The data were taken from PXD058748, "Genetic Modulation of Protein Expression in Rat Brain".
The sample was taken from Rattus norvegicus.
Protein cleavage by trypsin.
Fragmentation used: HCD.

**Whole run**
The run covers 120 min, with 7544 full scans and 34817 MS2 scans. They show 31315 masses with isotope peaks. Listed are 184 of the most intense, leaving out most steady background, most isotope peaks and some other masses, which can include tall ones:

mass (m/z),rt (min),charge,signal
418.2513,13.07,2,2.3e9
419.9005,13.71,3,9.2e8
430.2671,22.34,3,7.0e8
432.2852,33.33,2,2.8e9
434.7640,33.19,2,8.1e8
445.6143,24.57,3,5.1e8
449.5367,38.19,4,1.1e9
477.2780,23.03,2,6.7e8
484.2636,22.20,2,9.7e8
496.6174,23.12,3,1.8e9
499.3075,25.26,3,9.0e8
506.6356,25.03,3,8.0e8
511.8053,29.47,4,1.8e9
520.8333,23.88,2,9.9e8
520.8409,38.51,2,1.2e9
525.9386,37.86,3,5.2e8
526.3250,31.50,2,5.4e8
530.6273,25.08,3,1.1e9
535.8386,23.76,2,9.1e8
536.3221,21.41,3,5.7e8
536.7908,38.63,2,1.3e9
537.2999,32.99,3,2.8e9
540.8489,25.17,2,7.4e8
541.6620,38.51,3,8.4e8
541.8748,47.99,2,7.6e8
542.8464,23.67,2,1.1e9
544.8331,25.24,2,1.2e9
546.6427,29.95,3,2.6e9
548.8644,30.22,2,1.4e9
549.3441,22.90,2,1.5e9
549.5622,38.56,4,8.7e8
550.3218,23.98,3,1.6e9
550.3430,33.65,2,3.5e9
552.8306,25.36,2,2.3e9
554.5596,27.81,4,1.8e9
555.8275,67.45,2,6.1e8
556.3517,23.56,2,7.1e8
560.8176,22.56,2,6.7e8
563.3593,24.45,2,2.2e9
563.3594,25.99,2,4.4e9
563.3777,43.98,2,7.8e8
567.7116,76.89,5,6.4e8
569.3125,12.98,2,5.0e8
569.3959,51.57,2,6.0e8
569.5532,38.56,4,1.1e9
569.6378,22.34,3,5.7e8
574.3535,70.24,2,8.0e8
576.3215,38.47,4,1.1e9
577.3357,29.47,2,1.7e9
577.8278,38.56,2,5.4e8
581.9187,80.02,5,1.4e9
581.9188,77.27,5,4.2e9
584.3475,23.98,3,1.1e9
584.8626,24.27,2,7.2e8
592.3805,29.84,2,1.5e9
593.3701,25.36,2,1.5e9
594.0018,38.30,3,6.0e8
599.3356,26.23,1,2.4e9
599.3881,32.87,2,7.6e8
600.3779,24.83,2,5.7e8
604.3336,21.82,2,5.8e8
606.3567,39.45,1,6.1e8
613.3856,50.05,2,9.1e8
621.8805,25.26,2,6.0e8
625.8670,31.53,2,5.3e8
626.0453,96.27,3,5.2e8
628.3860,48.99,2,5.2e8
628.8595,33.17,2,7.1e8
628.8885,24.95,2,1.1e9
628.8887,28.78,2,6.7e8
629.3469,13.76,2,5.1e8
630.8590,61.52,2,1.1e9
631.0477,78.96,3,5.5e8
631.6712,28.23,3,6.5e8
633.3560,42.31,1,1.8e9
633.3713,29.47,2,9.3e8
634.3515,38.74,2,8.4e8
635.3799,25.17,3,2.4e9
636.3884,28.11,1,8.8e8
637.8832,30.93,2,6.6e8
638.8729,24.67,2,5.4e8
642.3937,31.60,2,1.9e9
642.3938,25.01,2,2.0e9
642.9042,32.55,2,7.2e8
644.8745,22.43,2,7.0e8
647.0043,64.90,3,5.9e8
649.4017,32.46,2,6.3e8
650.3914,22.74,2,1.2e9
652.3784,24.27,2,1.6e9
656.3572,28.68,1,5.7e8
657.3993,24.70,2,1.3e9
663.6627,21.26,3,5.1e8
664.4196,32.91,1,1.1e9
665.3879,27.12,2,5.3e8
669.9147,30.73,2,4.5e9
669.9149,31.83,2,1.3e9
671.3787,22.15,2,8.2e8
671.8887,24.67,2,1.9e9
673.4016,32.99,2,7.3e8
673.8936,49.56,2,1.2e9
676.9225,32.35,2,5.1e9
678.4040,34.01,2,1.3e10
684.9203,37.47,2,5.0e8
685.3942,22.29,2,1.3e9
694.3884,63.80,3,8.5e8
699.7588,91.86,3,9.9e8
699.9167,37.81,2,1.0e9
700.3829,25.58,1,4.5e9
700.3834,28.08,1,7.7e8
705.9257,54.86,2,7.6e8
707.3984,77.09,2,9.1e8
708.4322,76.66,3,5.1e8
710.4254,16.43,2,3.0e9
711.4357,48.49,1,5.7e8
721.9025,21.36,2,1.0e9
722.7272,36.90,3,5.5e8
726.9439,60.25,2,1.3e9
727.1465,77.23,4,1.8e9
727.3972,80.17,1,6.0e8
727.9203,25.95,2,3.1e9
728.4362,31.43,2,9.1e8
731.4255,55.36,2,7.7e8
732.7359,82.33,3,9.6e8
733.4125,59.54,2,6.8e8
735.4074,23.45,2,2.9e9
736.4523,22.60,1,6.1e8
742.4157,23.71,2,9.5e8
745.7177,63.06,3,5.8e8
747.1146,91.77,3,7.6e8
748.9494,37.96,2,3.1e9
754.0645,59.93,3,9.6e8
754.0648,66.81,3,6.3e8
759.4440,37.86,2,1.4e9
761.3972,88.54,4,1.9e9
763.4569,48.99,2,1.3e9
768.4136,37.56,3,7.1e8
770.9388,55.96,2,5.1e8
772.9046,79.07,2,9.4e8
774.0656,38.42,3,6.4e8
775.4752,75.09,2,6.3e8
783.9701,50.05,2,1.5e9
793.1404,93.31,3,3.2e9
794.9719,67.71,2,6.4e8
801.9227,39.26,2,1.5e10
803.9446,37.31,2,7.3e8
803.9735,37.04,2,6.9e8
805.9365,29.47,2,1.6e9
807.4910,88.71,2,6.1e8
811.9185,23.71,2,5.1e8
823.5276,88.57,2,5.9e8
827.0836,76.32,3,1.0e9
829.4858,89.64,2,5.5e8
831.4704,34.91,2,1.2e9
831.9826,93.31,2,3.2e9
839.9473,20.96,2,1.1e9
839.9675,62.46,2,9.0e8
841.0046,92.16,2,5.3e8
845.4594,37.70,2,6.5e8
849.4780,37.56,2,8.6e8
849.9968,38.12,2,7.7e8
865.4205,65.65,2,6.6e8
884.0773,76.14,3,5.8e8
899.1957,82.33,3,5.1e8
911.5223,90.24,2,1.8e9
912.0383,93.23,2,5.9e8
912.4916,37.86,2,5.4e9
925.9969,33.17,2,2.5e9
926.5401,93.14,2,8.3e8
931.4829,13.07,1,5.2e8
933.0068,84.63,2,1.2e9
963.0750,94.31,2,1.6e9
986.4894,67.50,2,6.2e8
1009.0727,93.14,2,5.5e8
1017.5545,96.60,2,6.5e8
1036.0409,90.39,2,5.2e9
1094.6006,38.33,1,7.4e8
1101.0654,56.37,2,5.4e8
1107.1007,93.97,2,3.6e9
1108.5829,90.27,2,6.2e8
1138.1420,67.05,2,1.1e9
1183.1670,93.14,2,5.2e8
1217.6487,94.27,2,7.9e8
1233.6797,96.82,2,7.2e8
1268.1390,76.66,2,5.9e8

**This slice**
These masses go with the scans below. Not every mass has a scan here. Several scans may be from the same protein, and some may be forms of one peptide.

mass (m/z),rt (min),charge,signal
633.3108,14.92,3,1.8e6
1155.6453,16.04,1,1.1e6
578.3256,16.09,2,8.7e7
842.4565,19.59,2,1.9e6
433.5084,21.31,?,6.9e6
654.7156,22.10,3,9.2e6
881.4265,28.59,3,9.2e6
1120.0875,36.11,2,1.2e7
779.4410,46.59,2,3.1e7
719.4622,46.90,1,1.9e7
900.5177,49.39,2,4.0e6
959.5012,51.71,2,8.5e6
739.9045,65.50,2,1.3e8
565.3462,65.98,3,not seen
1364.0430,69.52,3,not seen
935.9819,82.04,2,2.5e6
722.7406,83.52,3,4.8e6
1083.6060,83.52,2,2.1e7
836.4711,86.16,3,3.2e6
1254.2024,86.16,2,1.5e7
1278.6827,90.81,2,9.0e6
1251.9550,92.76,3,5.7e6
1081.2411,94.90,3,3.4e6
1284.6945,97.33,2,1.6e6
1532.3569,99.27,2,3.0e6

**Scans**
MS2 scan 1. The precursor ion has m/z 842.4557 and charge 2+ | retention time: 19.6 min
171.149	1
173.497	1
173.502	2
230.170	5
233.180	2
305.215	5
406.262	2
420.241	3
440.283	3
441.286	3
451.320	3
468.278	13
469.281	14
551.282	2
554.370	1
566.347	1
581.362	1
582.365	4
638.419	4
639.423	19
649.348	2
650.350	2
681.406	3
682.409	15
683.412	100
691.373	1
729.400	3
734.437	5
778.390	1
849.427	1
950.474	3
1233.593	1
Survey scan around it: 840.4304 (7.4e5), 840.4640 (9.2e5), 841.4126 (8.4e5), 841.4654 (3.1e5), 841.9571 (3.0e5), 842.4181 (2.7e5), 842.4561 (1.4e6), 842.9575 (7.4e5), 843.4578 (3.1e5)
Candidate peptides:
#1 (tmtpro)-TQDEATPADK(tmtpro) - 90%
From: Nucleolar protein 4 (Nol4, D4A3P4)
Ions assigned: 305.215 (whole tag); 406.262 (b(1)); 451.320 (y(1)); 566.347 (y(2)); 649.348 (b(3)); 734.437 (y(4)); 778.390 (b(4)); 849.427 (b(5)); 950.474 (b(6)); 1233.593 (b(9))

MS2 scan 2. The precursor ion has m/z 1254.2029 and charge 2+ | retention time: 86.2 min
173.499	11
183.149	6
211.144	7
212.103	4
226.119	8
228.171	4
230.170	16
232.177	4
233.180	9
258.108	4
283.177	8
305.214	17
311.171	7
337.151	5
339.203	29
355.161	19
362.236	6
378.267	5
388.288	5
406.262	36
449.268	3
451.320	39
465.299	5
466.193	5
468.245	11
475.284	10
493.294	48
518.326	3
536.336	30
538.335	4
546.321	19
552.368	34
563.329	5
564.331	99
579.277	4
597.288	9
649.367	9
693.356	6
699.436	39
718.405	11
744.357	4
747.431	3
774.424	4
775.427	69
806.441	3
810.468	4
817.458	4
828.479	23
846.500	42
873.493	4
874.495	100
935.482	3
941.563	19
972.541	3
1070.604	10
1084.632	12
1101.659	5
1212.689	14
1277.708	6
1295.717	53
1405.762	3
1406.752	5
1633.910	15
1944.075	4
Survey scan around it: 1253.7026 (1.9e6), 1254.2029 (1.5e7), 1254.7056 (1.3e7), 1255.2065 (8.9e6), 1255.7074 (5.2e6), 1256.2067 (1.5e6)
Candidate peptides:
#1 (tmtpro)-TSAPGGVPLQPQELEFTK(tmtpro) - 99%
From: Cytochrome b-c1 complex subunit 2, mitochondrial (Uqcrc2, P32551)
Ions assigned: 183.149 (internal-PL-CO); 211.144 (internal-PL); 212.103 (internal-PGG); 226.119 (internal-QP); 258.108 (internal-QE); 305.214 (whole tag); 311.171 (internal-PGGV); 337.151 (internal-PQE-H2O); 339.203 (internal-PLQ); 355.161 (internal-PQE); 378.267 (a(1)); 406.262 (b(1)); 451.320 (y(1)); 465.299 (a(2)); 468.245 (internal-PQEL); 475.284 (b(2)-H2O); 493.294 (b(2)); 536.336 (a(3)); 546.321 (b(3)-H2O); 552.368 (y(2)); 564.331 (b(3)); 597.288 (internal-PQELE); 693.356 (internal-PLQPQE); 699.436 (y(3)); 718.405 (b(5)); 744.357 (internal-PQELEF); 747.431 (a(6)); 775.427 (b(6)); 810.468 (y(4)-H2O); 817.458 (y(11)++); 828.479 (y(4)); 846.500 (a(7)); 874.495 (b(7)); 941.563 (y(5)); 972.541 (y(15)++); 1070.604 (y(6)); 1084.632 (b(9)); 1212.689 (b(10)); 1277.708 (y(8)-H2O); 1295.717 (y(8)); 1405.762 (y(9)-H2O); 1406.752 (y(9)-NH3); 1633.910 (y(11)); 1944.075 (y(15))

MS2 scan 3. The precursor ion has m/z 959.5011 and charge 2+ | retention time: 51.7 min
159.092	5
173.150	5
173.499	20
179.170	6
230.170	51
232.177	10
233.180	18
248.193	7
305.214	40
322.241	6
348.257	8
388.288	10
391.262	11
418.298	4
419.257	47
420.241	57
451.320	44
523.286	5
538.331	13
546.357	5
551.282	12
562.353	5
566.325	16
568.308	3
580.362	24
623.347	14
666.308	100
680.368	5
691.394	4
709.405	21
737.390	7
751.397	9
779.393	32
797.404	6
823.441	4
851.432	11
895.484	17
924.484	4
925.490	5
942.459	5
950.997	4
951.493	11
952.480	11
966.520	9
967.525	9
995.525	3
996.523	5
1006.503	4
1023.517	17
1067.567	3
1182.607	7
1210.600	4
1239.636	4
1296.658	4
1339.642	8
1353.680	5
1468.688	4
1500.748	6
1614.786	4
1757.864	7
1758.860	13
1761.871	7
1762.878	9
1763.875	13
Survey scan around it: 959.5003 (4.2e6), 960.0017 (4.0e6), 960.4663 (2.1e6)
Candidate peptides:
#1 (tmtpro)-NFGGGNTAWEEK(tmtpro) - 99%
From: Protein disulfide isomerase Creld2 (Creld2, Q4G063)
Ions assigned: 159.092 (imm W); 305.214 (whole tag); 391.262 (a(1)); 419.257 (b(1)); 451.320 (y(1)); 538.331 (a(2)); 562.353 (y(2)-H2O); 566.325 (b(2)); 580.362 (y(2)); 623.347 (b(3)); 680.368 (b(4)); 691.394 (y(3)-H2O); 709.405 (y(3)); 737.390 (b(5)); 823.441 (a(6)); 851.432 (b(6)); 895.484 (y(4)); 924.484 (a(7)); 925.490 (a(7) isotope); 952.480 (b(7)); 966.520 (y(5)); 967.525 (y(5) isotope); 995.525 (a(8)); 1023.517 (b(8)); 1067.567 (y(6))

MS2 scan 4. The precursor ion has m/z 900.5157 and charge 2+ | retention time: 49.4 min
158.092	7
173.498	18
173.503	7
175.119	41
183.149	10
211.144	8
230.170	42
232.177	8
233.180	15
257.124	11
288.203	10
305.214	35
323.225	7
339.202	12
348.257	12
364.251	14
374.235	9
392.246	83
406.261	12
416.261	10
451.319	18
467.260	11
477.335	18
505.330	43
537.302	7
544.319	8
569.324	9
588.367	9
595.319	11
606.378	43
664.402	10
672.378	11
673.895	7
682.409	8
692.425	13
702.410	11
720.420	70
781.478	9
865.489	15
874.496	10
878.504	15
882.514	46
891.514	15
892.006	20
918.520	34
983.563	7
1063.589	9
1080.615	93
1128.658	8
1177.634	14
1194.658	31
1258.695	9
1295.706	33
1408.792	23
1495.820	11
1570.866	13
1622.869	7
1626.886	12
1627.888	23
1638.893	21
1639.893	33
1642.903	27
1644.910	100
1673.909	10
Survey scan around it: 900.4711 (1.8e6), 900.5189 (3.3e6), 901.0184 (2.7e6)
Candidate peptides:
#1 (tmtpro)-SLTNPTPIQQQLR - 99%
From: RAS protein activator like 2 (Rasal2, A0A8I6ABU3)
Ions assigned: 158.092 (y(1)-NH3); 175.119 (y(1)); 183.149 (internal-PI-CO); 211.144 (internal-PI); 257.124 (internal-QQ); 288.203 (y(2)); 305.214 (whole tag); 339.202 (internal-PIQ); 364.251 (a(1)); 392.246 (b(1)); 416.261 (y(3)); 467.260 (internal-PIQQ); 477.335 (a(2)); 505.330 (b(2)); 537.302 (internal-PTPIQ); 544.319 (y(4)); 588.367 (b(3)-H2O); 595.319 (internal-PIQQQ); 606.378 (b(3)); 672.378 (y(5)); 692.425 (a(4)); 702.410 (b(4)-H2O); 720.420 (b(4)); 865.489 (y(7)-NH3); 882.514 (y(7)); 891.514 (parent-H2O++); 892.006 (parent-NH3++); 918.520 (b(6)); 983.563 (y(8)); 1063.589 (y(9)-NH3); 1080.615 (y(9)); 1128.658 (b(8)); 1177.634 (y(10)-NH3); 1194.658 (y(10)); 1295.706 (y(11)); 1408.792 (y(12))

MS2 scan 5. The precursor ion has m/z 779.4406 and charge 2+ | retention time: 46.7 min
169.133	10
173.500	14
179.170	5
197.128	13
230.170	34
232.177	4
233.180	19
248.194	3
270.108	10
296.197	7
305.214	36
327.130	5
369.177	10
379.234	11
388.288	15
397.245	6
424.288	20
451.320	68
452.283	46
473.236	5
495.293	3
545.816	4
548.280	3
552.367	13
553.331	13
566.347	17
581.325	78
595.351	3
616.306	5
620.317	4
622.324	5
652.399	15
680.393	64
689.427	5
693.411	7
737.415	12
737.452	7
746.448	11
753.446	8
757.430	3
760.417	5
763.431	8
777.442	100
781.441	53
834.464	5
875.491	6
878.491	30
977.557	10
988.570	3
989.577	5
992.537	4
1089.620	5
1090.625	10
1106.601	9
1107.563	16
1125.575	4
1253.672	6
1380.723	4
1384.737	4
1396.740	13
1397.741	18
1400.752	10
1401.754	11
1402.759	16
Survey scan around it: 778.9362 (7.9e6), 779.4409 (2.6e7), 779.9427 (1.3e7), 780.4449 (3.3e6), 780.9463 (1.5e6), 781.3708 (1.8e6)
Candidate peptides:
#1 (tmtpro)-FEVTPNDK(tmtpro) - 99%
From: Diacylglycerol kinase (Dgkb, A0A8I5ZWT2)
Ions assigned: 305.214 (whole tag); 327.130 (internal-PND); 424.288 (a(1)); 451.320 (y(1)); 452.283 (b(1)); 553.331 (a(2)); 566.347 (y(2)); 581.325 (b(2)); 652.399 (a(3)); 680.393 (b(3)); 753.446 (a(4)); 760.417 (y(4)-NH3); 763.431 (b(4)-H2O); 777.442 (y(4)); 781.441 (b(4)); 878.491 (b(5)); 977.557 (y(6)); 992.537 (b(6)); 1106.601 (y(7)); 1107.563 (b(7))

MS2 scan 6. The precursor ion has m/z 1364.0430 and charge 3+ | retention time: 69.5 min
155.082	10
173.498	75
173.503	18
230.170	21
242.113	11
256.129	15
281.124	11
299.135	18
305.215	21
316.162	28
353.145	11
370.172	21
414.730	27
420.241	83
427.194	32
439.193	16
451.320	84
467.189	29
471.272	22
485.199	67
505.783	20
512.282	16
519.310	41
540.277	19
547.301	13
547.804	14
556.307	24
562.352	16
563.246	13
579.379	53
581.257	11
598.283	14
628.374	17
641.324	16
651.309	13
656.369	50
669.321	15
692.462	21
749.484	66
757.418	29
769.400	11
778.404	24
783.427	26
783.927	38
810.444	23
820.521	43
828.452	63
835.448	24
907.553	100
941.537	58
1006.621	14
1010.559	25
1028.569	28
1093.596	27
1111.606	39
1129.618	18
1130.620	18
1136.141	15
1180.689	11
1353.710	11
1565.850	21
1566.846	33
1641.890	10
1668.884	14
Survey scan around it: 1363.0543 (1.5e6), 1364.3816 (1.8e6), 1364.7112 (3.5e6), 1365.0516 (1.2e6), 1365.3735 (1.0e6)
Candidate peptides:
#1 (tmtpro)-DVHTALSTPGSGQLPGTNDLASTPGSGSSSVSAGLQK(tmtpro) - 99%
From: Disabled homolog 2-interacting protein (Dab2ip, Q6P730)
Ions assigned: 155.082 (internal-PG); 242.113 (internal-PGS); 256.129 (internal-TPG); 299.135 (internal-PGSG); 305.215 (whole tag); 370.172 (internal-PGTN); 414.730 (b(5)++); 420.241 (b(1)); 427.194 (internal-PGSGQ); 451.320 (y(1)); 471.272 (b(6)++); 485.199 (internal-PGTND); 505.783 (b(7)-H2O++); 519.310 (b(2)); 540.277 (internal-PGSGQL); 556.307 (b(8)-H2O++); 562.352 (y(2)-NH3); 579.379 (y(2)); 598.283 (internal-PGTNDL); 628.374 (a(3)); 656.369 (b(3)); 692.462 (y(3)); 749.484 (y(4)); 757.418 (b(4)); 769.400 (b(13)-H2O++); 778.404 (b(13)++); 783.427 (y(14)++); 783.927 (y(14)++ isotope); 810.444 (b(5)-H2O); 820.521 (y(5)); 828.452 (b(5)); 907.553 (y(6)); 941.537 (b(6)); 1006.621 (y(7)); 1010.559 (b(7)-H2O); 1028.569 (b(7)); 1111.606 (b(8)-H2O); 1129.618 (b(8)); 1130.620 (b(8) isotope); 1180.689 (y(9)); 1565.850 (y(14)); 1566.846 (y(14) isotope); 1668.884 (b(14))

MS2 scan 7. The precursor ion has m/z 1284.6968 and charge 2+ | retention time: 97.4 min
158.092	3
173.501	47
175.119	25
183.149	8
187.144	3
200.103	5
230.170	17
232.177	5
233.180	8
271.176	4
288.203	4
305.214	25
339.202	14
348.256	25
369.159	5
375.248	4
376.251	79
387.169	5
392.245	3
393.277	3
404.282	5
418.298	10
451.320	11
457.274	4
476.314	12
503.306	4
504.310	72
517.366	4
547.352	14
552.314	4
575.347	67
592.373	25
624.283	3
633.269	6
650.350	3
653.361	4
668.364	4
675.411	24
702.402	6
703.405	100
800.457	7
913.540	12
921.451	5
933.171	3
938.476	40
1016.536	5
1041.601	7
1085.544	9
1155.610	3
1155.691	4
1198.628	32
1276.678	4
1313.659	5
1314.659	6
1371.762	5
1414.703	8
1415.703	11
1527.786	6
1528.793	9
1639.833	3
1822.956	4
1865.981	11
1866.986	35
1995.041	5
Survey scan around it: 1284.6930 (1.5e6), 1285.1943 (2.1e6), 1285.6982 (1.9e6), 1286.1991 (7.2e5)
Candidate peptides:
#1 (tmtpro)-AQAQPIQLTDLFPGMTYTLR - 99%
From: Neurofascin (Nfasc, P97685)
Ions assigned: 158.092 (y(1)-NH3); 175.119 (y(1)); 200.103 (internal-QA); 271.176 (y(2)-NH3); 288.203 (y(2)); 305.214 (whole tag); 339.202 (internal-QPI); 348.256 (a(1)); 376.251 (b(1)); 387.169 (internal-PGMT); 476.314 (a(2)); 504.310 (b(2)); 547.352 (a(3)); 552.314 (y(4)); 575.347 (b(3)); 653.361 (y(5)); 668.364 (internal-PIQLTD); 675.411 (a(4)); 703.405 (b(4)); 800.457 (b(5)); 913.540 (b(6)); 921.451 (y(8)-NH3); 938.476 (y(8)); 1041.601 (b(7)); 1085.544 (y(9)); 1198.628 (y(10)); 1313.659 (y(11)); 1314.659 (y(11) isotope); 1414.703 (y(12)); 1415.703 (y(12) isotope); 1527.786 (y(13)); 1528.793 (y(13) isotope); 1865.981 (y(16))

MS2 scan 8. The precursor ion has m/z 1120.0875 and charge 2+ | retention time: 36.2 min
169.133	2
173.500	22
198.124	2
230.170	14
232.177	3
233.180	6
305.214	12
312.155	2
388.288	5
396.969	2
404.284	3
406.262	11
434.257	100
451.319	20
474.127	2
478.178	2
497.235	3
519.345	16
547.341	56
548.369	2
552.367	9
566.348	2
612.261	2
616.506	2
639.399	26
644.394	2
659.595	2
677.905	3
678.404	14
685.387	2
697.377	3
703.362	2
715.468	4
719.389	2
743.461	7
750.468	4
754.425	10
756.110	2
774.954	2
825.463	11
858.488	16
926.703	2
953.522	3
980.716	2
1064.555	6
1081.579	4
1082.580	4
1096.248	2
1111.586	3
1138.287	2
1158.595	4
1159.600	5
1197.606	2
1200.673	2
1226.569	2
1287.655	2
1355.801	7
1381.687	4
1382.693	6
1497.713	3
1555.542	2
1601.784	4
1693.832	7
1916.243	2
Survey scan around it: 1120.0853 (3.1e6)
Candidate peptides:
#1 (tmtpro)-EIPVDGQDQQADSTK(tmtpro) - 99%
From: RAS protein activator like 2 (Rasal2, A0A8I6ABU3)
Ions assigned: 305.214 (whole tag); 312.155 (internal-PVD); 406.262 (a(1)); 434.257 (b(1)); 451.319 (y(1)); 497.235 (internal-PVDGQ); 519.345 (a(2)); 547.341 (b(2)); 552.367 (y(2)); 612.261 (internal-PVDGQD); 639.399 (y(3)); 644.394 (b(3)); 715.468 (a(4)); 743.461 (b(4)); 754.425 (y(4)); 825.463 (y(5)); 858.488 (b(5)); 953.522 (y(6)); 1064.555 (y(7)-NH3); 1081.579 (y(7)); 1082.580 (y(7) isotope); 1158.595 (b(8)); 1159.600 (b(8) isotope); 1381.687 (y(10)); 1382.693 (y(10) isotope)

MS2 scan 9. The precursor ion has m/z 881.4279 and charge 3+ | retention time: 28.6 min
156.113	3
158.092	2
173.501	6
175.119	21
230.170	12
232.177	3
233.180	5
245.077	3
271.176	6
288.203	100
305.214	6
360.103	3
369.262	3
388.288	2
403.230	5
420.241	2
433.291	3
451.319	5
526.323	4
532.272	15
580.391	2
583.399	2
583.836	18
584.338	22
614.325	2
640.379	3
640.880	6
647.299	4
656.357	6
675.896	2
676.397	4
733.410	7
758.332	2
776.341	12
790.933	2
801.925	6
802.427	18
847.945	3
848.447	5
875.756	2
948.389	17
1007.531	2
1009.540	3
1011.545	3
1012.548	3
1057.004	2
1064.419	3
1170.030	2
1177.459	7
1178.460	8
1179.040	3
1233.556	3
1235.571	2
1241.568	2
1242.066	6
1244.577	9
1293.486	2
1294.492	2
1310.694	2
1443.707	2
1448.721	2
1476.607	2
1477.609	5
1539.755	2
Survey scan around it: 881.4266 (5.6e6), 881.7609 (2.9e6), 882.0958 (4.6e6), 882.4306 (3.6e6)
Candidate peptides:
#1 (tmtpro)-K(tmtpro)QGEDLADNDGDEDEDIR - 99%
From: Neuroligin-3 (Nlgn3, Q62889)
Ions assigned: 158.092 (y(1)-NH3); 175.119 (y(1)); 245.077 (internal-ED); 271.176 (y(2)-NH3); 288.203 (y(2)); 305.214 (whole tag); 360.103 (internal-DED); 369.262 (b(1)++); 403.230 (y(3)); 433.291 (b(2)++); 526.323 (b(4)++); 532.272 (y(4)); 583.836 (b(5)++); 584.338 (b(5)++ isotope); 640.379 (b(6)++); 647.299 (y(5)); 675.896 (b(7)++); 733.410 (b(8)++); 758.332 (y(6)-H2O); 776.341 (y(6)); 847.945 (b(10)++); 848.447 (b(10)++ isotope); 875.756 (parent-NH3+++); 948.389 (y(8)); 1177.459 (y(10)); 1178.460 (y(10) isotope); 1476.607 (y(13))

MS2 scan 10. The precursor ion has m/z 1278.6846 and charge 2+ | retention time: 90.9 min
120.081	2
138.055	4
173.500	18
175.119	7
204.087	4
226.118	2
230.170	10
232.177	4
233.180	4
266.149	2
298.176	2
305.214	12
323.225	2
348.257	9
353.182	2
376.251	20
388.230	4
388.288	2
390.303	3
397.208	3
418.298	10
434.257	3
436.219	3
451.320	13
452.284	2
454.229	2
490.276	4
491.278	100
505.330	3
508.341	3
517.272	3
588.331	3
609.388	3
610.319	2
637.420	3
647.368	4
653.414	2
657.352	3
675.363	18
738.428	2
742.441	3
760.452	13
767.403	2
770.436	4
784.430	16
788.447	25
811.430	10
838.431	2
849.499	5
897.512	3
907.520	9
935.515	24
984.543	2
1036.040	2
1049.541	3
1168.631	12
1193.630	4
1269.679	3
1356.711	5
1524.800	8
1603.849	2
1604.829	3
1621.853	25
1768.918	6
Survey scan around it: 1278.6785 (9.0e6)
Candidate peptides:
#1 (tmtpro)-ADPSLFPPASTPSSLPGLEVNR - 99%
From: Protein transport protein sec16 (Sec16a, A0A8I5ZTA3)
Ions assigned: 120.081 (imm F); 175.119 (y(1)); 266.149 (internal-PPA); 298.176 (internal-PSL); 305.214 (whole tag); 348.257 (a(1)); 353.182 (internal-PPAS); 376.251 (b(1)); 388.230 (y(3)); 397.208 (internal-PGLE); 454.229 (internal-PPAST); 491.278 (b(2)); 517.272 (y(4)); 588.331 (b(3)); 610.319 (internal-PGLEVN); 647.368 (a(4)); 657.352 (b(4)-H2O); 675.363 (b(4)); 760.452 (a(5)); 767.403 (y(7)-NH3); 770.436 (b(5)-H2O); 784.430 (y(7)); 788.447 (b(5)); 811.430 (y(16)++); 897.512 (y(8)); 907.520 (a(6)); 935.515 (b(6)); 984.543 (y(9)); 1168.631 (y(11)); 1269.679 (y(12)); 1356.711 (y(13)); 1524.800 (y(15)); 1603.849 (y(16)-H2O); 1604.829 (y(16)-NH3); 1621.853 (y(16)); 1768.918 (y(17))

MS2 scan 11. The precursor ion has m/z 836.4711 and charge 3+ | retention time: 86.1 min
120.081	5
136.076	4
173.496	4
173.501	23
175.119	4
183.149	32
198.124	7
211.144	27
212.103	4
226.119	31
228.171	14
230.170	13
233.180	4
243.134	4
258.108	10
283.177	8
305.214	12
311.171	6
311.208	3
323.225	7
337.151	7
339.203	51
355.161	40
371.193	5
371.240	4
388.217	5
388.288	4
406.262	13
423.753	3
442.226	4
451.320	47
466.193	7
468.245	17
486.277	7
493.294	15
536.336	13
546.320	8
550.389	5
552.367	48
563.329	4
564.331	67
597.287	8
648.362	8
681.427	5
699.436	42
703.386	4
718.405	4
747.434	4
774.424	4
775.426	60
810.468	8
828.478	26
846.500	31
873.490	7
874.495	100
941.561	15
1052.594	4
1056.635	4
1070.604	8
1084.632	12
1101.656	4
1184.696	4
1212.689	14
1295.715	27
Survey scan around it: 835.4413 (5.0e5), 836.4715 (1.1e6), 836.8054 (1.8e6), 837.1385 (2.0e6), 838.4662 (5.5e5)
Same neutral mass as scan 2, in a different charge state and at about the same time. Recurring here: that scan's b(10), y(1), y(2), y(3), y(4), y(5), y(6) and y(8).
Candidate peptides:
#1 (tmtpro)-TSAPGGVPLQPQELEFTK(tmtpro) - 99%
From: Cytochrome b-c1 complex subunit 2, mitochondrial (Uqcrc2, P32551)
Ions assigned: 120.081 (imm F); 183.149 (internal-PL-CO); 198.124 (internal-QP-CO); 211.144 (internal-PL); 212.103 (internal-PGG); 226.119 (internal-QP); 243.134 (internal-EL); 258.108 (internal-QE); 305.214 (whole tag); 311.171 (internal-PGGV); 337.151 (internal-PQE-H2O); 339.203 (internal-PLQ); 355.161 (internal-PQE); 371.193 (internal-QEL); 406.262 (b(1)); 451.320 (y(1)); 468.245 (internal-PQEL); 493.294 (b(2)); 536.336 (a(3)); 546.320 (b(3)-H2O); 552.367 (y(2)); 564.331 (b(3)); 597.287 (internal-PQELE); 648.362 (y(8)++); 681.427 (y(3)-H2O); 699.436 (y(3)); 703.386 (y(9)-H2O++); 718.405 (b(5)); 747.434 (a(6)); 775.426 (b(6)); 810.468 (y(4)-H2O); 828.478 (y(4)); 846.500 (a(7)); 874.495 (b(7)); 941.561 (y(5)); 1052.594 (y(6)-H2O); 1056.635 (a(9)); 1070.604 (y(6)); 1084.632 (b(9)); 1184.696 (a(10)); 1212.689 (b(10)); 1295.715 (y(8))

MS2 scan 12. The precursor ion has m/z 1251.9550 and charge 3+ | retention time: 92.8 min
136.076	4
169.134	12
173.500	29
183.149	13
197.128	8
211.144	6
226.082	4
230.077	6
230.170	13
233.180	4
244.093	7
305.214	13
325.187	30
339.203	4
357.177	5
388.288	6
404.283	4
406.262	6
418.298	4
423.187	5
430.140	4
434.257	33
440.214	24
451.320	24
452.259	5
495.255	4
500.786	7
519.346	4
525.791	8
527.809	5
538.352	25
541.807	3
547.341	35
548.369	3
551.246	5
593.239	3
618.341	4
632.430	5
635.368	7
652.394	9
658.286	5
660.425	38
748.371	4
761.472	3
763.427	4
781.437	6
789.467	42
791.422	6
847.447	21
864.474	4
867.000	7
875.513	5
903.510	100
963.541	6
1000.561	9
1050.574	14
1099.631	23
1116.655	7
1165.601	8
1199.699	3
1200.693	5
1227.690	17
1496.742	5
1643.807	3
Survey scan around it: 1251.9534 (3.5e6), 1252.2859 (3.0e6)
Candidate peptides:
#1 (tmtpro)-ELLENPVQPINDMSYFGC(cam)LDSVM(ox)ENSK(tmtpro) - 55%
#2 (tmtpro)-ELLENPVQPINDM(ox)SYFGC(cam)LDSVMENSK(tmtpro) - 35%
From: Talin 1 (Tln1, G3V852)
Ions assigned (first sequence): 136.076 (imm Y); 169.134 (internal-PV-CO); 183.149 (internal-PI-CO); 197.128 (internal-PV); 211.144 (internal-PI); 226.082 (internal-EN-H2O); 230.077 (internal-ND); 244.093 (internal-EN); 305.214 (whole tag); 325.187 (internal-PVQ); 339.203 (internal-QPI); 357.177 (internal-LEN); 406.262 (a(1)); 434.257 (b(1)); 440.214 (internal-ENPV); 451.320 (y(1)); 519.346 (a(2)); 538.352 (y(2)); 547.341 (b(2)); 632.430 (a(3)); 635.368 (y(3)-NH3); 652.394 (y(3)); 658.286 (internal-PINDMS); 660.425 (b(3)); 761.472 (a(4)); 763.427 (y(4)-H2O); 781.437 (y(4)); 789.467 (b(4)); 864.474 (y(5)-CH4SO); 875.513 (a(5)); 903.510 (b(5)); 963.541 (y(6)-CH4SO); 1000.561 (b(6)); 1050.574 (y(7)-CH4SO); 1099.631 (b(7)); 1165.601 (y(8)-CH4SO); 1199.699 (a(8)); 1227.690 (b(8))

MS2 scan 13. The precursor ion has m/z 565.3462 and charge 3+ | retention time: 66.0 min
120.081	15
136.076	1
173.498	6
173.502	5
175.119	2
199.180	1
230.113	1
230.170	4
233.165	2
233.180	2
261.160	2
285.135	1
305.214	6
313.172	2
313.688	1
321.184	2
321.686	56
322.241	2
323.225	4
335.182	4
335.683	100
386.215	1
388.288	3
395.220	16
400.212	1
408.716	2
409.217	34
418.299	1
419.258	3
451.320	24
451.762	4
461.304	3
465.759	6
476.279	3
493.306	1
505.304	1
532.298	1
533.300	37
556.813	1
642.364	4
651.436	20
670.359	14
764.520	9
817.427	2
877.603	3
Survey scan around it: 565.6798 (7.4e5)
Candidate peptides:
#1 (tmtpro)-NGGHFLISIK(tmtpro) - 99%
From: a variant or close relative of rRNA 2'-O-methyltransferase fibrillarin (Fbl, P22509)
Ions assigned: 120.081 (imm F); 233.165 (internal-FL-CO); 261.160 (internal-FL); 285.135 (internal-HF); 305.214 (whole tag); 335.683 (b(4)++); 400.212 (b(5)-H2O++); 409.217 (b(5)++); 419.258 (b(1)); 451.320 (y(1)); 465.759 (b(6)++); 476.279 (b(2)); 505.304 (a(3)); 533.300 (b(3)); 556.813 (b(8)-H2O++); 642.364 (a(4)); 651.436 (y(3)); 670.359 (b(4)); 764.520 (y(4)); 817.427 (b(5)); 877.603 (y(5))

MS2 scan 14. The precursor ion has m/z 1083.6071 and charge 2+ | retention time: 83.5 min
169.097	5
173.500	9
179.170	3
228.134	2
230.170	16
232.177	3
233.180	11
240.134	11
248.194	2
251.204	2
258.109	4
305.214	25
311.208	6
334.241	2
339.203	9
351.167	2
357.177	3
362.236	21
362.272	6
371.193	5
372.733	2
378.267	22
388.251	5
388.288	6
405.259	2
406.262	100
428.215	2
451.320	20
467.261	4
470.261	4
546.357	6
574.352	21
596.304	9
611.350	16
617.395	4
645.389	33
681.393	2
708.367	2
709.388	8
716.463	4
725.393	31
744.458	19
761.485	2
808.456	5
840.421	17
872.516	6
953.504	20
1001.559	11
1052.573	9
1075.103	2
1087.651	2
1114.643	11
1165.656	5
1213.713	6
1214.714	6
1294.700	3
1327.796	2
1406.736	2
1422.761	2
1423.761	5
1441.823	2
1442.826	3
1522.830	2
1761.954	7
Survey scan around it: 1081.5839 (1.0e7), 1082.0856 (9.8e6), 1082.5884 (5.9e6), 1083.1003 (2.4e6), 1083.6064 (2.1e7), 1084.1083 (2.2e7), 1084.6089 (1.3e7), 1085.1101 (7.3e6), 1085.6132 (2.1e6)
Candidate peptides:
#1 (tmtpro)-TPAAVQELVLDNC(cam)K(tmtpro) - 99%
From: Acidic leucine-rich nuclear phosphoprotein 32 family member B (Anp32b, Q9EST6)
Ions assigned: 169.097 (internal-PA); 228.134 (internal-VQ); 240.134 (internal-PAA); 258.109 (internal-QE); 305.214 (whole tag); 339.203 (internal-PAAV); 357.177 (internal-VQE); 371.193 (internal-QEL); 378.267 (a(1)); 406.262 (b(1)); 428.215 (internal-AVQE); 451.320 (y(1)); 467.261 (internal-PAAVQ); 470.261 (internal-VQEL); 546.357 (a(3)); 574.352 (b(3)); 596.304 (internal-PAAVQE); 611.350 (y(2)); 617.395 (a(4)); 645.389 (b(4)); 708.367 (y(3)-NH3); 716.463 (a(5)); 725.393 (y(3)); 744.458 (b(5)); 840.421 (y(4)); 872.516 (b(6)); 953.504 (y(5)); 1001.559 (b(7)); 1052.573 (y(6)); 1075.103 (parent-NH3++); 1114.643 (b(8)); 1165.656 (y(7)); 1213.713 (b(9)); 1214.714 (b(9) isotope); 1294.700 (y(8)); 1422.761 (y(9)); 1441.823 (b(11)); 1442.826 (b(11) isotope)

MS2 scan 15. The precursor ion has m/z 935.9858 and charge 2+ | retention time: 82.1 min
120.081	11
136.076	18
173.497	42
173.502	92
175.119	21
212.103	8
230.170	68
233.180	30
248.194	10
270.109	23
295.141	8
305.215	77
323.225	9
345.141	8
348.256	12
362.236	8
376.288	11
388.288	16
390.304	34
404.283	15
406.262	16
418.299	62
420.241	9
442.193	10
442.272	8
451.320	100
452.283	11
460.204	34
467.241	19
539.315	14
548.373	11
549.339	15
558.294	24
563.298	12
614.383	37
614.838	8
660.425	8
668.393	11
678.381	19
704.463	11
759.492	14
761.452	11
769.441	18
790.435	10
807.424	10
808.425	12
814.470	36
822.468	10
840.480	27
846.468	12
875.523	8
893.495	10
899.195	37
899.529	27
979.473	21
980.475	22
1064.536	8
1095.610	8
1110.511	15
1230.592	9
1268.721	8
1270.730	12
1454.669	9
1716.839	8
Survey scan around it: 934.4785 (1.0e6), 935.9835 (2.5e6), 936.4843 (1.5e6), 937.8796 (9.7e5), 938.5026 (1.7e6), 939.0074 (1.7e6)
Candidate peptides:
#1 (tmtpro)-LMEEGDMFYK(tmtpro) - 99%
From: Protein TANC2 (Tanc2, F1LTE0)
Ions assigned: 120.081 (imm F); 136.076 (imm Y); 305.215 (whole tag); 390.304 (a(1)); 418.299 (b(1)); 451.320 (y(1)); 549.339 (b(2)); 614.383 (y(2)); 678.381 (b(3)); 761.452 (y(3)); 807.424 (b(4)); 979.473 (b(6)); 980.475 (b(6) isotope); 1064.536 (y(6)); 1110.511 (b(7))

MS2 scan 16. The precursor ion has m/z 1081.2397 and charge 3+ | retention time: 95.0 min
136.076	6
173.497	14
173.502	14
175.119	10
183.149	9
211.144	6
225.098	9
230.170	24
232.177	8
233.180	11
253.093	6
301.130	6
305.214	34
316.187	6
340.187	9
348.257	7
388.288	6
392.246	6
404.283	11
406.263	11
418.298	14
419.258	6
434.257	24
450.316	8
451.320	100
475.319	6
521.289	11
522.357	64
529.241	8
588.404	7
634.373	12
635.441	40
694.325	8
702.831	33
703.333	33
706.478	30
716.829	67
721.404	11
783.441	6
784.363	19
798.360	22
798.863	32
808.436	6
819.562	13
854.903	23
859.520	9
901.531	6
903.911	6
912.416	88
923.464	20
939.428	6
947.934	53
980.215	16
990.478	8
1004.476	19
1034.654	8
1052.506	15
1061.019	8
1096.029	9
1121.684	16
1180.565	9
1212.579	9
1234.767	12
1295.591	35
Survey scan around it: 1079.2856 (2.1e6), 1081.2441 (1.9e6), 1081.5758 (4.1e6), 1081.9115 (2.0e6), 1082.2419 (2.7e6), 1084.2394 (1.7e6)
Candidate peptides:
#1 (tmtpro)-ESLSSDEQDHYLDALLSSQLALAK(tmtpro) - 99%
From: HECT and RLD domain containing E3 ubiquitin protein ligase family member 1 (Herc1, A0A0G2JTT6)
Ions assigned: 136.076 (imm Y); 225.098 (internal-DH-CO); 253.093 (internal-DH); 301.130 (internal-HY); 305.214 (whole tag); 406.263 (a(1)); 434.257 (b(1)); 451.320 (y(1)); 521.289 (b(2)); 522.357 (y(2)); 529.241 (internal-DHYL); 634.373 (b(3)); 635.441 (y(3)); 706.478 (y(4)); 716.829 (b(10)++); 721.404 (b(4)); 798.360 (b(11)++); 798.863 (b(11)++ isotope); 808.436 (b(5)); 819.562 (y(5)); 854.903 (b(12)++); 903.911 (b(13)-NH3++); 912.416 (b(13)++); 923.464 (b(6)); 939.428 (b(14)-NH3++); 947.934 (b(14)++); 1004.476 (b(15)++); 1034.654 (y(7)); 1052.506 (b(7)); 1061.019 (b(16)++); 1096.029 (b(17)-NH3++); 1121.684 (y(8)); 1180.565 (b(8)); 1234.767 (y(9)); 1295.591 (b(9))

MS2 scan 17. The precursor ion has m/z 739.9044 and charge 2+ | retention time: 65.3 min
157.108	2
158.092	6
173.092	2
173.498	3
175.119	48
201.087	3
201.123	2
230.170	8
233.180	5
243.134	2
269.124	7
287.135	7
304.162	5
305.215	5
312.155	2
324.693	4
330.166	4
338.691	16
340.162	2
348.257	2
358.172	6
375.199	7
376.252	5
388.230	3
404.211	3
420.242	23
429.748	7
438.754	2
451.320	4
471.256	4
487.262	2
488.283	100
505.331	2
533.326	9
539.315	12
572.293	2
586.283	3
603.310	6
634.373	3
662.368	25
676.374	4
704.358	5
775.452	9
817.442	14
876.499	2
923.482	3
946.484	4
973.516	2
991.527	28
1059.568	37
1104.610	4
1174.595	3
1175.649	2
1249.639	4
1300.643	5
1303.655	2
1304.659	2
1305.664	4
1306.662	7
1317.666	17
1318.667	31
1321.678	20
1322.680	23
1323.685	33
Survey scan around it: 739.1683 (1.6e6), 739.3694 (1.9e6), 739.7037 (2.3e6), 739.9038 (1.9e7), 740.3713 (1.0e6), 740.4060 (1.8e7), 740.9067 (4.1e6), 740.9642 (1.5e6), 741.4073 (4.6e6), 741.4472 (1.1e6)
Candidate peptides:
#1 (tmtpro)-DLELTDLAER - 99%
From: Neurofascin (Nfasc, P97685)
Ions assigned: 157.108 (y(1)-H2O); 158.092 (y(1)-NH3); 173.092 (internal-AE-CO); 175.119 (y(1)); 201.087 (internal-AE); 243.134 (internal-LE); 287.135 (y(2)-NH3); 304.162 (y(2)); 305.215 (whole tag); 312.155 (internal-LTD-H2O); 330.166 (internal-LTD); 358.172 (y(3)-NH3); 375.199 (y(3)); 420.242 (b(1)); 471.256 (y(4)-NH3); 488.283 (y(4)); 505.331 (a(2)); 533.326 (b(2)); 586.283 (y(5)-NH3); 603.310 (y(5)); 634.373 (a(3)); 662.368 (b(3)); 704.358 (y(6)); 775.452 (b(4)); 817.442 (y(7)); 876.499 (b(5)); 946.484 (y(8)); 973.516 (b(6)-H2O); 991.527 (b(6)); 1059.568 (y(9)); 1104.610 (b(7)); 1175.649 (b(8))

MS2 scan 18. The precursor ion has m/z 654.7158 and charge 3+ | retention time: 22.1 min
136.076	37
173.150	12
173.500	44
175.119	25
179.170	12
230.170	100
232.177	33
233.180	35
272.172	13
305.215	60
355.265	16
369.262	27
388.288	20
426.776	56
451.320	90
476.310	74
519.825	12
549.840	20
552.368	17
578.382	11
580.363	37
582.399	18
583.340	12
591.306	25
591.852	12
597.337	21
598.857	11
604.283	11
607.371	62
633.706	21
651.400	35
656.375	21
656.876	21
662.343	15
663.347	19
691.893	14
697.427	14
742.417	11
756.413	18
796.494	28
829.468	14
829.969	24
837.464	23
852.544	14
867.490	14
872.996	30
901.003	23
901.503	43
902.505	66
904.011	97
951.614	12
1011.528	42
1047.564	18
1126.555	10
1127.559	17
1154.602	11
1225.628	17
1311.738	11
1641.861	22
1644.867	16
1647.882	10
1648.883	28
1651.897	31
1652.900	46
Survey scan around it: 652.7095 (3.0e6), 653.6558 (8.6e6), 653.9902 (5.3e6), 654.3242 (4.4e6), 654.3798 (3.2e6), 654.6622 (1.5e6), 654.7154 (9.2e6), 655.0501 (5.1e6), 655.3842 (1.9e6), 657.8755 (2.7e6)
Candidate peptides:
#1 (tmtpro)-K(tmtpro)VDSSGEAEK(tmtpro) - 99%
From: HECT and RLD domain containing E3 ubiquitin protein ligase family member 1 (Herc1, A0A0G2JTT6)
Ions assigned: 305.215 (whole tag); 369.262 (b(1)++); 451.320 (y(1)); 476.310 (b(3)++); 519.825 (b(4)++); 580.363 (y(2)); 583.340 (b(6)-NH3++); 591.852 (b(6)++); 651.400 (y(3)); 656.375 (b(7)++); 656.876 (b(7)++ isotope); 691.893 (b(8)++); 756.413 (b(9)++); 837.464 (y(5)); 951.614 (b(3)); 1011.528 (y(7)); 1126.555 (y(8)); 1225.628 (y(9)); 1311.738 (b(7))

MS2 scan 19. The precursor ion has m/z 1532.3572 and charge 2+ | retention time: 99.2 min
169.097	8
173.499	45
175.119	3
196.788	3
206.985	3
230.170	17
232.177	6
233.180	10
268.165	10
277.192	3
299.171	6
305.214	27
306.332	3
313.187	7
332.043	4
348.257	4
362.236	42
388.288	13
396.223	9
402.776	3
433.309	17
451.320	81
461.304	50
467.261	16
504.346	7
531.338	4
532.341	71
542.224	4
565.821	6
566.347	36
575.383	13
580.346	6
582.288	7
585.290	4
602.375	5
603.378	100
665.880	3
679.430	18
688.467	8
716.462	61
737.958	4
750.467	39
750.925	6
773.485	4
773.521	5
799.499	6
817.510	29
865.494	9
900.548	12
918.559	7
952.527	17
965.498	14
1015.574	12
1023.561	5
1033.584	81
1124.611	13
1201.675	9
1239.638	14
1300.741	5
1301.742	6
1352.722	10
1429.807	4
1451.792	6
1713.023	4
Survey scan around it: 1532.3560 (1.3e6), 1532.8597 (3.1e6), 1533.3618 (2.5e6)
Candidate peptides:
#1 (tmtpro)-GVAALTTDPAVQAIVLDTASDALDK(tmtpro) - 99%
From: Talin 1 (Tln1, G3V852)
Ions assigned: 169.097 (internal-PA); 268.165 (internal-PAV); 299.171 (internal-AVQ); 305.214 (whole tag); 313.187 (internal-QAI); 362.236 (b(1)); 396.223 (internal-PAVQ); 433.309 (a(2)); 451.320 (y(1)); 461.304 (b(2)); 467.261 (internal-PAVQA); 504.346 (a(3)); 532.341 (b(3)); 566.347 (y(2)); 575.383 (a(4)); 580.346 (internal-PAVQAI); 603.378 (b(4)); 679.430 (y(3)); 688.467 (a(5)); 716.462 (b(5)); 750.467 (y(4)); 799.499 (b(6)-H2O); 817.510 (b(6)); 865.494 (y(5)); 900.548 (b(7)-H2O); 918.559 (b(7)); 952.527 (y(6)); 1015.574 (b(8)-H2O); 1023.561 (y(7)); 1033.584 (b(8)); 1124.611 (y(8)); 1201.675 (b(10)); 1239.638 (y(9)); 1300.741 (b(11)); 1301.742 (b(11) isotope); 1352.722 (y(10)); 1451.792 (y(11))

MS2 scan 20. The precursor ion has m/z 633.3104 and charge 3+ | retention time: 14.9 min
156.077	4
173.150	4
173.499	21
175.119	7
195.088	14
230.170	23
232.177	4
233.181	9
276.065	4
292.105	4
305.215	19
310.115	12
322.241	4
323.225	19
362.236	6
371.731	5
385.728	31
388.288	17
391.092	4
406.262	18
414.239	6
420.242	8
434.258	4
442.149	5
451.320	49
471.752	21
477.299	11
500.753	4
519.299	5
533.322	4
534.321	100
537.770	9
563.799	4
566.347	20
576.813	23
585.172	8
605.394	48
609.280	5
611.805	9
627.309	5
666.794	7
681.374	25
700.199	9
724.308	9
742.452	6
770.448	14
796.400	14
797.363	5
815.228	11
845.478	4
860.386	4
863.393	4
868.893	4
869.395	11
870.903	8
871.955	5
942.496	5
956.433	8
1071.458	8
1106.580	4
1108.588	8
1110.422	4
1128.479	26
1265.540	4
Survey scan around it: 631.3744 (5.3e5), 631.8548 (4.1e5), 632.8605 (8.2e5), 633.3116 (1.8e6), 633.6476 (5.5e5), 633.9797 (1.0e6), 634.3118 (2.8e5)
Candidate peptides:
#1 (tmtpro)-TAGVHGDC(cam)DDDK(tmtpro) - 99%
From: Zinc finger protein-like 1 (Zfpl1, A6HZD4)
Ions assigned: 195.088 (internal-HG); 276.065 (internal-DC(cam)); 305.215 (whole tag); 310.115 (internal-HGD); 385.728 (b(5)++); 391.092 (internal-DC(cam)D); 406.262 (b(1)); 414.239 (b(6)++); 451.320 (y(1)); 471.752 (b(7)++); 477.299 (b(2)); 534.321 (b(3)); 566.347 (y(2)); 609.280 (b(9)++); 627.309 (parent-H2O+++); 666.794 (b(10)++); 681.374 (y(3)); 724.308 (b(11)++); 742.452 (a(5)); 770.448 (b(5)); 796.400 (y(4)); 942.496 (b(7)); 956.433 (y(5)); 1071.458 (y(6)); 1128.479 (y(7)); 1265.540 (y(8))

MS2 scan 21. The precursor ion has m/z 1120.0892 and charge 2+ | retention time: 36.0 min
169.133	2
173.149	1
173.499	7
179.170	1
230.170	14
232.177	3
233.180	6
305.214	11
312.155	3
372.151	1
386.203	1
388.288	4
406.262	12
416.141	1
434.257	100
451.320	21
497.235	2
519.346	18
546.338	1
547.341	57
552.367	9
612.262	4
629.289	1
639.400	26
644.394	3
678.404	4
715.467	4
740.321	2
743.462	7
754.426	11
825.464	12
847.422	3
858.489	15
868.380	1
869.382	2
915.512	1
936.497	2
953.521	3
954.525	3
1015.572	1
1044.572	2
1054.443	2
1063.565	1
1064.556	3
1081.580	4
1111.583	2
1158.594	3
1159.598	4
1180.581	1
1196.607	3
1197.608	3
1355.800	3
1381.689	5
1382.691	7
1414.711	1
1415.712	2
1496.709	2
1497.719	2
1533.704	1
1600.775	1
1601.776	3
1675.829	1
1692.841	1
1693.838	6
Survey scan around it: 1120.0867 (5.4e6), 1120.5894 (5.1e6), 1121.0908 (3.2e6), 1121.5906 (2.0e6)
The same precursor as scan 8 and at about the same time. The peaks in common include that scan's y(1), y(2), y(3), y(4), y(5), y(6), y(7) and y(10).
Candidate peptides:
#1 (tmtpro)-EIPVDGQDQQADSTK(tmtpro) - 99%
From: RAS protein activator like 2 (Rasal2, A0A8I6ABU3)
Ions assigned: 305.214 (whole tag); 312.155 (internal-PVD); 372.151 (internal-QDQ); 406.262 (a(1)); 416.141 (internal-DGQD); 434.257 (b(1)); 451.320 (y(1)); 497.235 (internal-PVDGQ); 519.346 (a(2)); 547.341 (b(2)); 552.367 (y(2)); 612.262 (internal-PVDGQD); 639.400 (y(3)); 644.394 (b(3)); 715.467 (a(4)); 743.462 (b(4)); 754.426 (y(4)); 825.464 (y(5)); 858.489 (b(5)); 915.512 (b(6)); 936.497 (y(6)-NH3); 953.521 (y(6)); 954.525 (y(6) isotope); 1063.565 (y(7)-H2O); 1064.556 (y(7)-NH3); 1081.580 (y(7)); 1111.583 (parent-NH3++); 1158.594 (b(8)); 1196.607 (y(8)); 1197.608 (y(8) isotope); 1381.689 (y(10)); 1382.691 (y(10) isotope); 1414.711 (b(10)); 1415.712 (b(10) isotope); 1496.709 (y(11)); 1497.719 (y(11) isotope); 1600.775 (b(12)); 1692.841 (y(13))

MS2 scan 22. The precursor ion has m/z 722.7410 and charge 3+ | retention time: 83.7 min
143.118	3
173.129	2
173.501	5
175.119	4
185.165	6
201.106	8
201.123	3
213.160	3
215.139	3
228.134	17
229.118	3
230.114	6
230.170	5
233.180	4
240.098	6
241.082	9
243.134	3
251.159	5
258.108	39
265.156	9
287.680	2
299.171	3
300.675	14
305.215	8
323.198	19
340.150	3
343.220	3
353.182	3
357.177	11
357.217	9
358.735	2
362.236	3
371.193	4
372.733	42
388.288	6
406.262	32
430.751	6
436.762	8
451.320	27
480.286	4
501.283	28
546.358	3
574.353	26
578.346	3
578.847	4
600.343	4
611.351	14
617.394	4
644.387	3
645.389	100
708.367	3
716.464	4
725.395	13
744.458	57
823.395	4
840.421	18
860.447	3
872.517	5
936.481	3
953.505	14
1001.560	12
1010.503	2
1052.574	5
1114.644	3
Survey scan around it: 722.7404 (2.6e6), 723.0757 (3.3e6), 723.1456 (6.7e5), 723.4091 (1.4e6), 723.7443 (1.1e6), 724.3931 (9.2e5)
Same neutral mass as scan 14, in a different charge state and at about the same time. Shared peaks include scan 14's b(7), b(8), y(1), y(2), y(3), y(4), y(5) and y(6).
Candidate peptides:
#1 (tmtpro)-TPAAVQELVLDNC(cam)K(tmtpro) - 99%
From: Acidic leucine-rich nuclear phosphoprotein 32 family member B (Anp32b, Q9EST6)
Ions assigned: 185.165 (internal-LV-CO); 201.123 (internal-LD-CO); 213.160 (internal-LV); 215.139 (internal-EL-CO); 228.134 (internal-VQ); 229.118 (internal-LD); 230.114 (internal-QE-CO); 240.098 (internal-QE-H2O); 243.134 (internal-EL); 258.108 (internal-QE); 299.171 (internal-AVQ); 305.215 (whole tag); 353.182 (internal-QEL-H2O); 357.177 (internal-VQE); 371.193 (internal-QEL); 406.262 (b(1)); 451.320 (y(1)); 546.358 (a(3)); 574.353 (b(3)); 611.351 (y(2)); 617.394 (a(4)); 645.389 (b(4)); 708.367 (y(3)-NH3); 716.464 (a(5)); 725.395 (y(3)); 744.458 (b(5)); 823.395 (y(4)-NH3); 840.421 (y(4)); 872.517 (b(6)); 936.481 (y(5)-NH3); 953.505 (y(5)); 1001.560 (b(7)); 1052.574 (y(6)); 1114.644 (b(8))

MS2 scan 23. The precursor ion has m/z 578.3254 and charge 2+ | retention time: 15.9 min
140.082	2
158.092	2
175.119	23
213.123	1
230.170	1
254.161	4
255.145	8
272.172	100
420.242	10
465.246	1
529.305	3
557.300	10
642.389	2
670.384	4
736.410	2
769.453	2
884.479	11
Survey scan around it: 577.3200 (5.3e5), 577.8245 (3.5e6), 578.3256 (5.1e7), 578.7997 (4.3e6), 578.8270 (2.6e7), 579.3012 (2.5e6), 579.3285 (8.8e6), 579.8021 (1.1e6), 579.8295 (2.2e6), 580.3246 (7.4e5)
Candidate peptides:
#1 (tmtpro)-DHIVDPR - 99%
From: Neurofascin (Nfasc, P97685)
Ions assigned: 158.092 (y(1)-NH3); 175.119 (y(1)); 254.161 (y(2)-H2O); 255.145 (y(2)-NH3); 272.172 (y(2)); 420.242 (b(1)); 465.246 (internal-HIVD); 529.305 (a(2)); 557.300 (b(2)); 642.389 (a(3)); 670.384 (b(3)); 736.410 (y(6)); 769.453 (b(4)); 884.479 (b(5))

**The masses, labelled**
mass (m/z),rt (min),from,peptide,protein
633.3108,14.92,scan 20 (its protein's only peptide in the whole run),(tmtpro)-TAGVHGDC(cam)DDDK(tmtpro),Zfpl1 (rests on one peptide)
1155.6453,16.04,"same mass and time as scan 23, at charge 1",(tmtpro)-DHIVDPR,Nfasc
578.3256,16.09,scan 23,(tmtpro)-DHIVDPR,Nfasc
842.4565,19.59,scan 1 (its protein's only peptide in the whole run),(tmtpro)-TQDEATPADK(tmtpro),Nol4 (rests on one peptide)
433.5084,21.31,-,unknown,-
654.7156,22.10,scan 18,(tmtpro)-K(tmtpro)VDSSGEAEK(tmtpro),Herc1
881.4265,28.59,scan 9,(tmtpro)-K(tmtpro)QGEDLADNDGDEDEDIR,Nlgn3
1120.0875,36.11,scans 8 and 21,(tmtpro)-EIPVDGQDQQADSTK(tmtpro),Rasal2
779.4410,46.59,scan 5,(tmtpro)-FEVTPNDK(tmtpro),Dgkb
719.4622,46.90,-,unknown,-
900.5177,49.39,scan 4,(tmtpro)-SLTNPTPIQQQLR,Rasal2
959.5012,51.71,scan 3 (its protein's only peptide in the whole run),(tmtpro)-NFGGGNTAWEEK(tmtpro),Creld2 (rests on one peptide)
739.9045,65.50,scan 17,(tmtpro)-DLELTDLAER,Nfasc
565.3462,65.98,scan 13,(tmtpro)-NGGHFLISIK(tmtpro),a variant or close relative of Fbl
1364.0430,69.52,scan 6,(tmtpro)-DVHTALSTPGSGQLPGTNDLASTPGSGSSSVSAGLQK(tmtpro),Dab2ip
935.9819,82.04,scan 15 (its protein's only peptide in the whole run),(tmtpro)-LMEEGDMFYK(tmtpro),Tanc2 (rests on one peptide)
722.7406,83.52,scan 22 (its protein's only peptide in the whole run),(tmtpro)-TPAAVQELVLDNC(cam)K(tmtpro),Anp32b (rests on one peptide)
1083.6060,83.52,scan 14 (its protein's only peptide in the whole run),(tmtpro)-TPAAVQELVLDNC(cam)K(tmtpro),Anp32b (rests on one peptide)
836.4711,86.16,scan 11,(tmtpro)-TSAPGGVPLQPQELEFTK(tmtpro),Uqcrc2
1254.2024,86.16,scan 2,(tmtpro)-TSAPGGVPLQPQELEFTK(tmtpro),Uqcrc2
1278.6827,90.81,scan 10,(tmtpro)-ADPSLFPPASTPSSLPGLEVNR,Sec16a
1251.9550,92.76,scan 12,(tmtpro)-ELLENPVQPINDMSYFGC(cam)LDSVM(ox)ENSK(tmtpro) (site uncertain),Tln1
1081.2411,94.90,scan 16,(tmtpro)-ESLSSDEQDHYLDALLSSQLALAK(tmtpro),Herc1
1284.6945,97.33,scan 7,(tmtpro)-AQAQPIQLTDLFPGMTYTLR,Nfasc
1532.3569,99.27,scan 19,(tmtpro)-GVAALTTDPAVQAIVLDTASDALDK(tmtpro),Tln1

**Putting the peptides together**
- Scans 4, 8 and 21: 2 peptides of RAS protein activator like 2 (Rasal2, A0A8I6ABU3). These scans cover residues 110-124 and 755-767 of its 1332 residues.
- Scans 7, 17 and 23: 3 peptides of Neurofascin (Nfasc, P97685). These scans cover residues 50-56, 633-642 and 1057-1076 of its 1240 residues.
- Scans 12 and 19: 2 peptides of Talin 1 (Tln1, G3V852). These scans cover residues 1186-1210 and 1424-1450 of its 2590 residues.
- Scans 16 and 18: 2 peptides of HECT and RLD domain containing E3 ubiquitin protein ligase family member 1 (Herc1, A0A0G2JTT6). These scans cover residues 68-91 and 1876-1885 of its 4869 residues.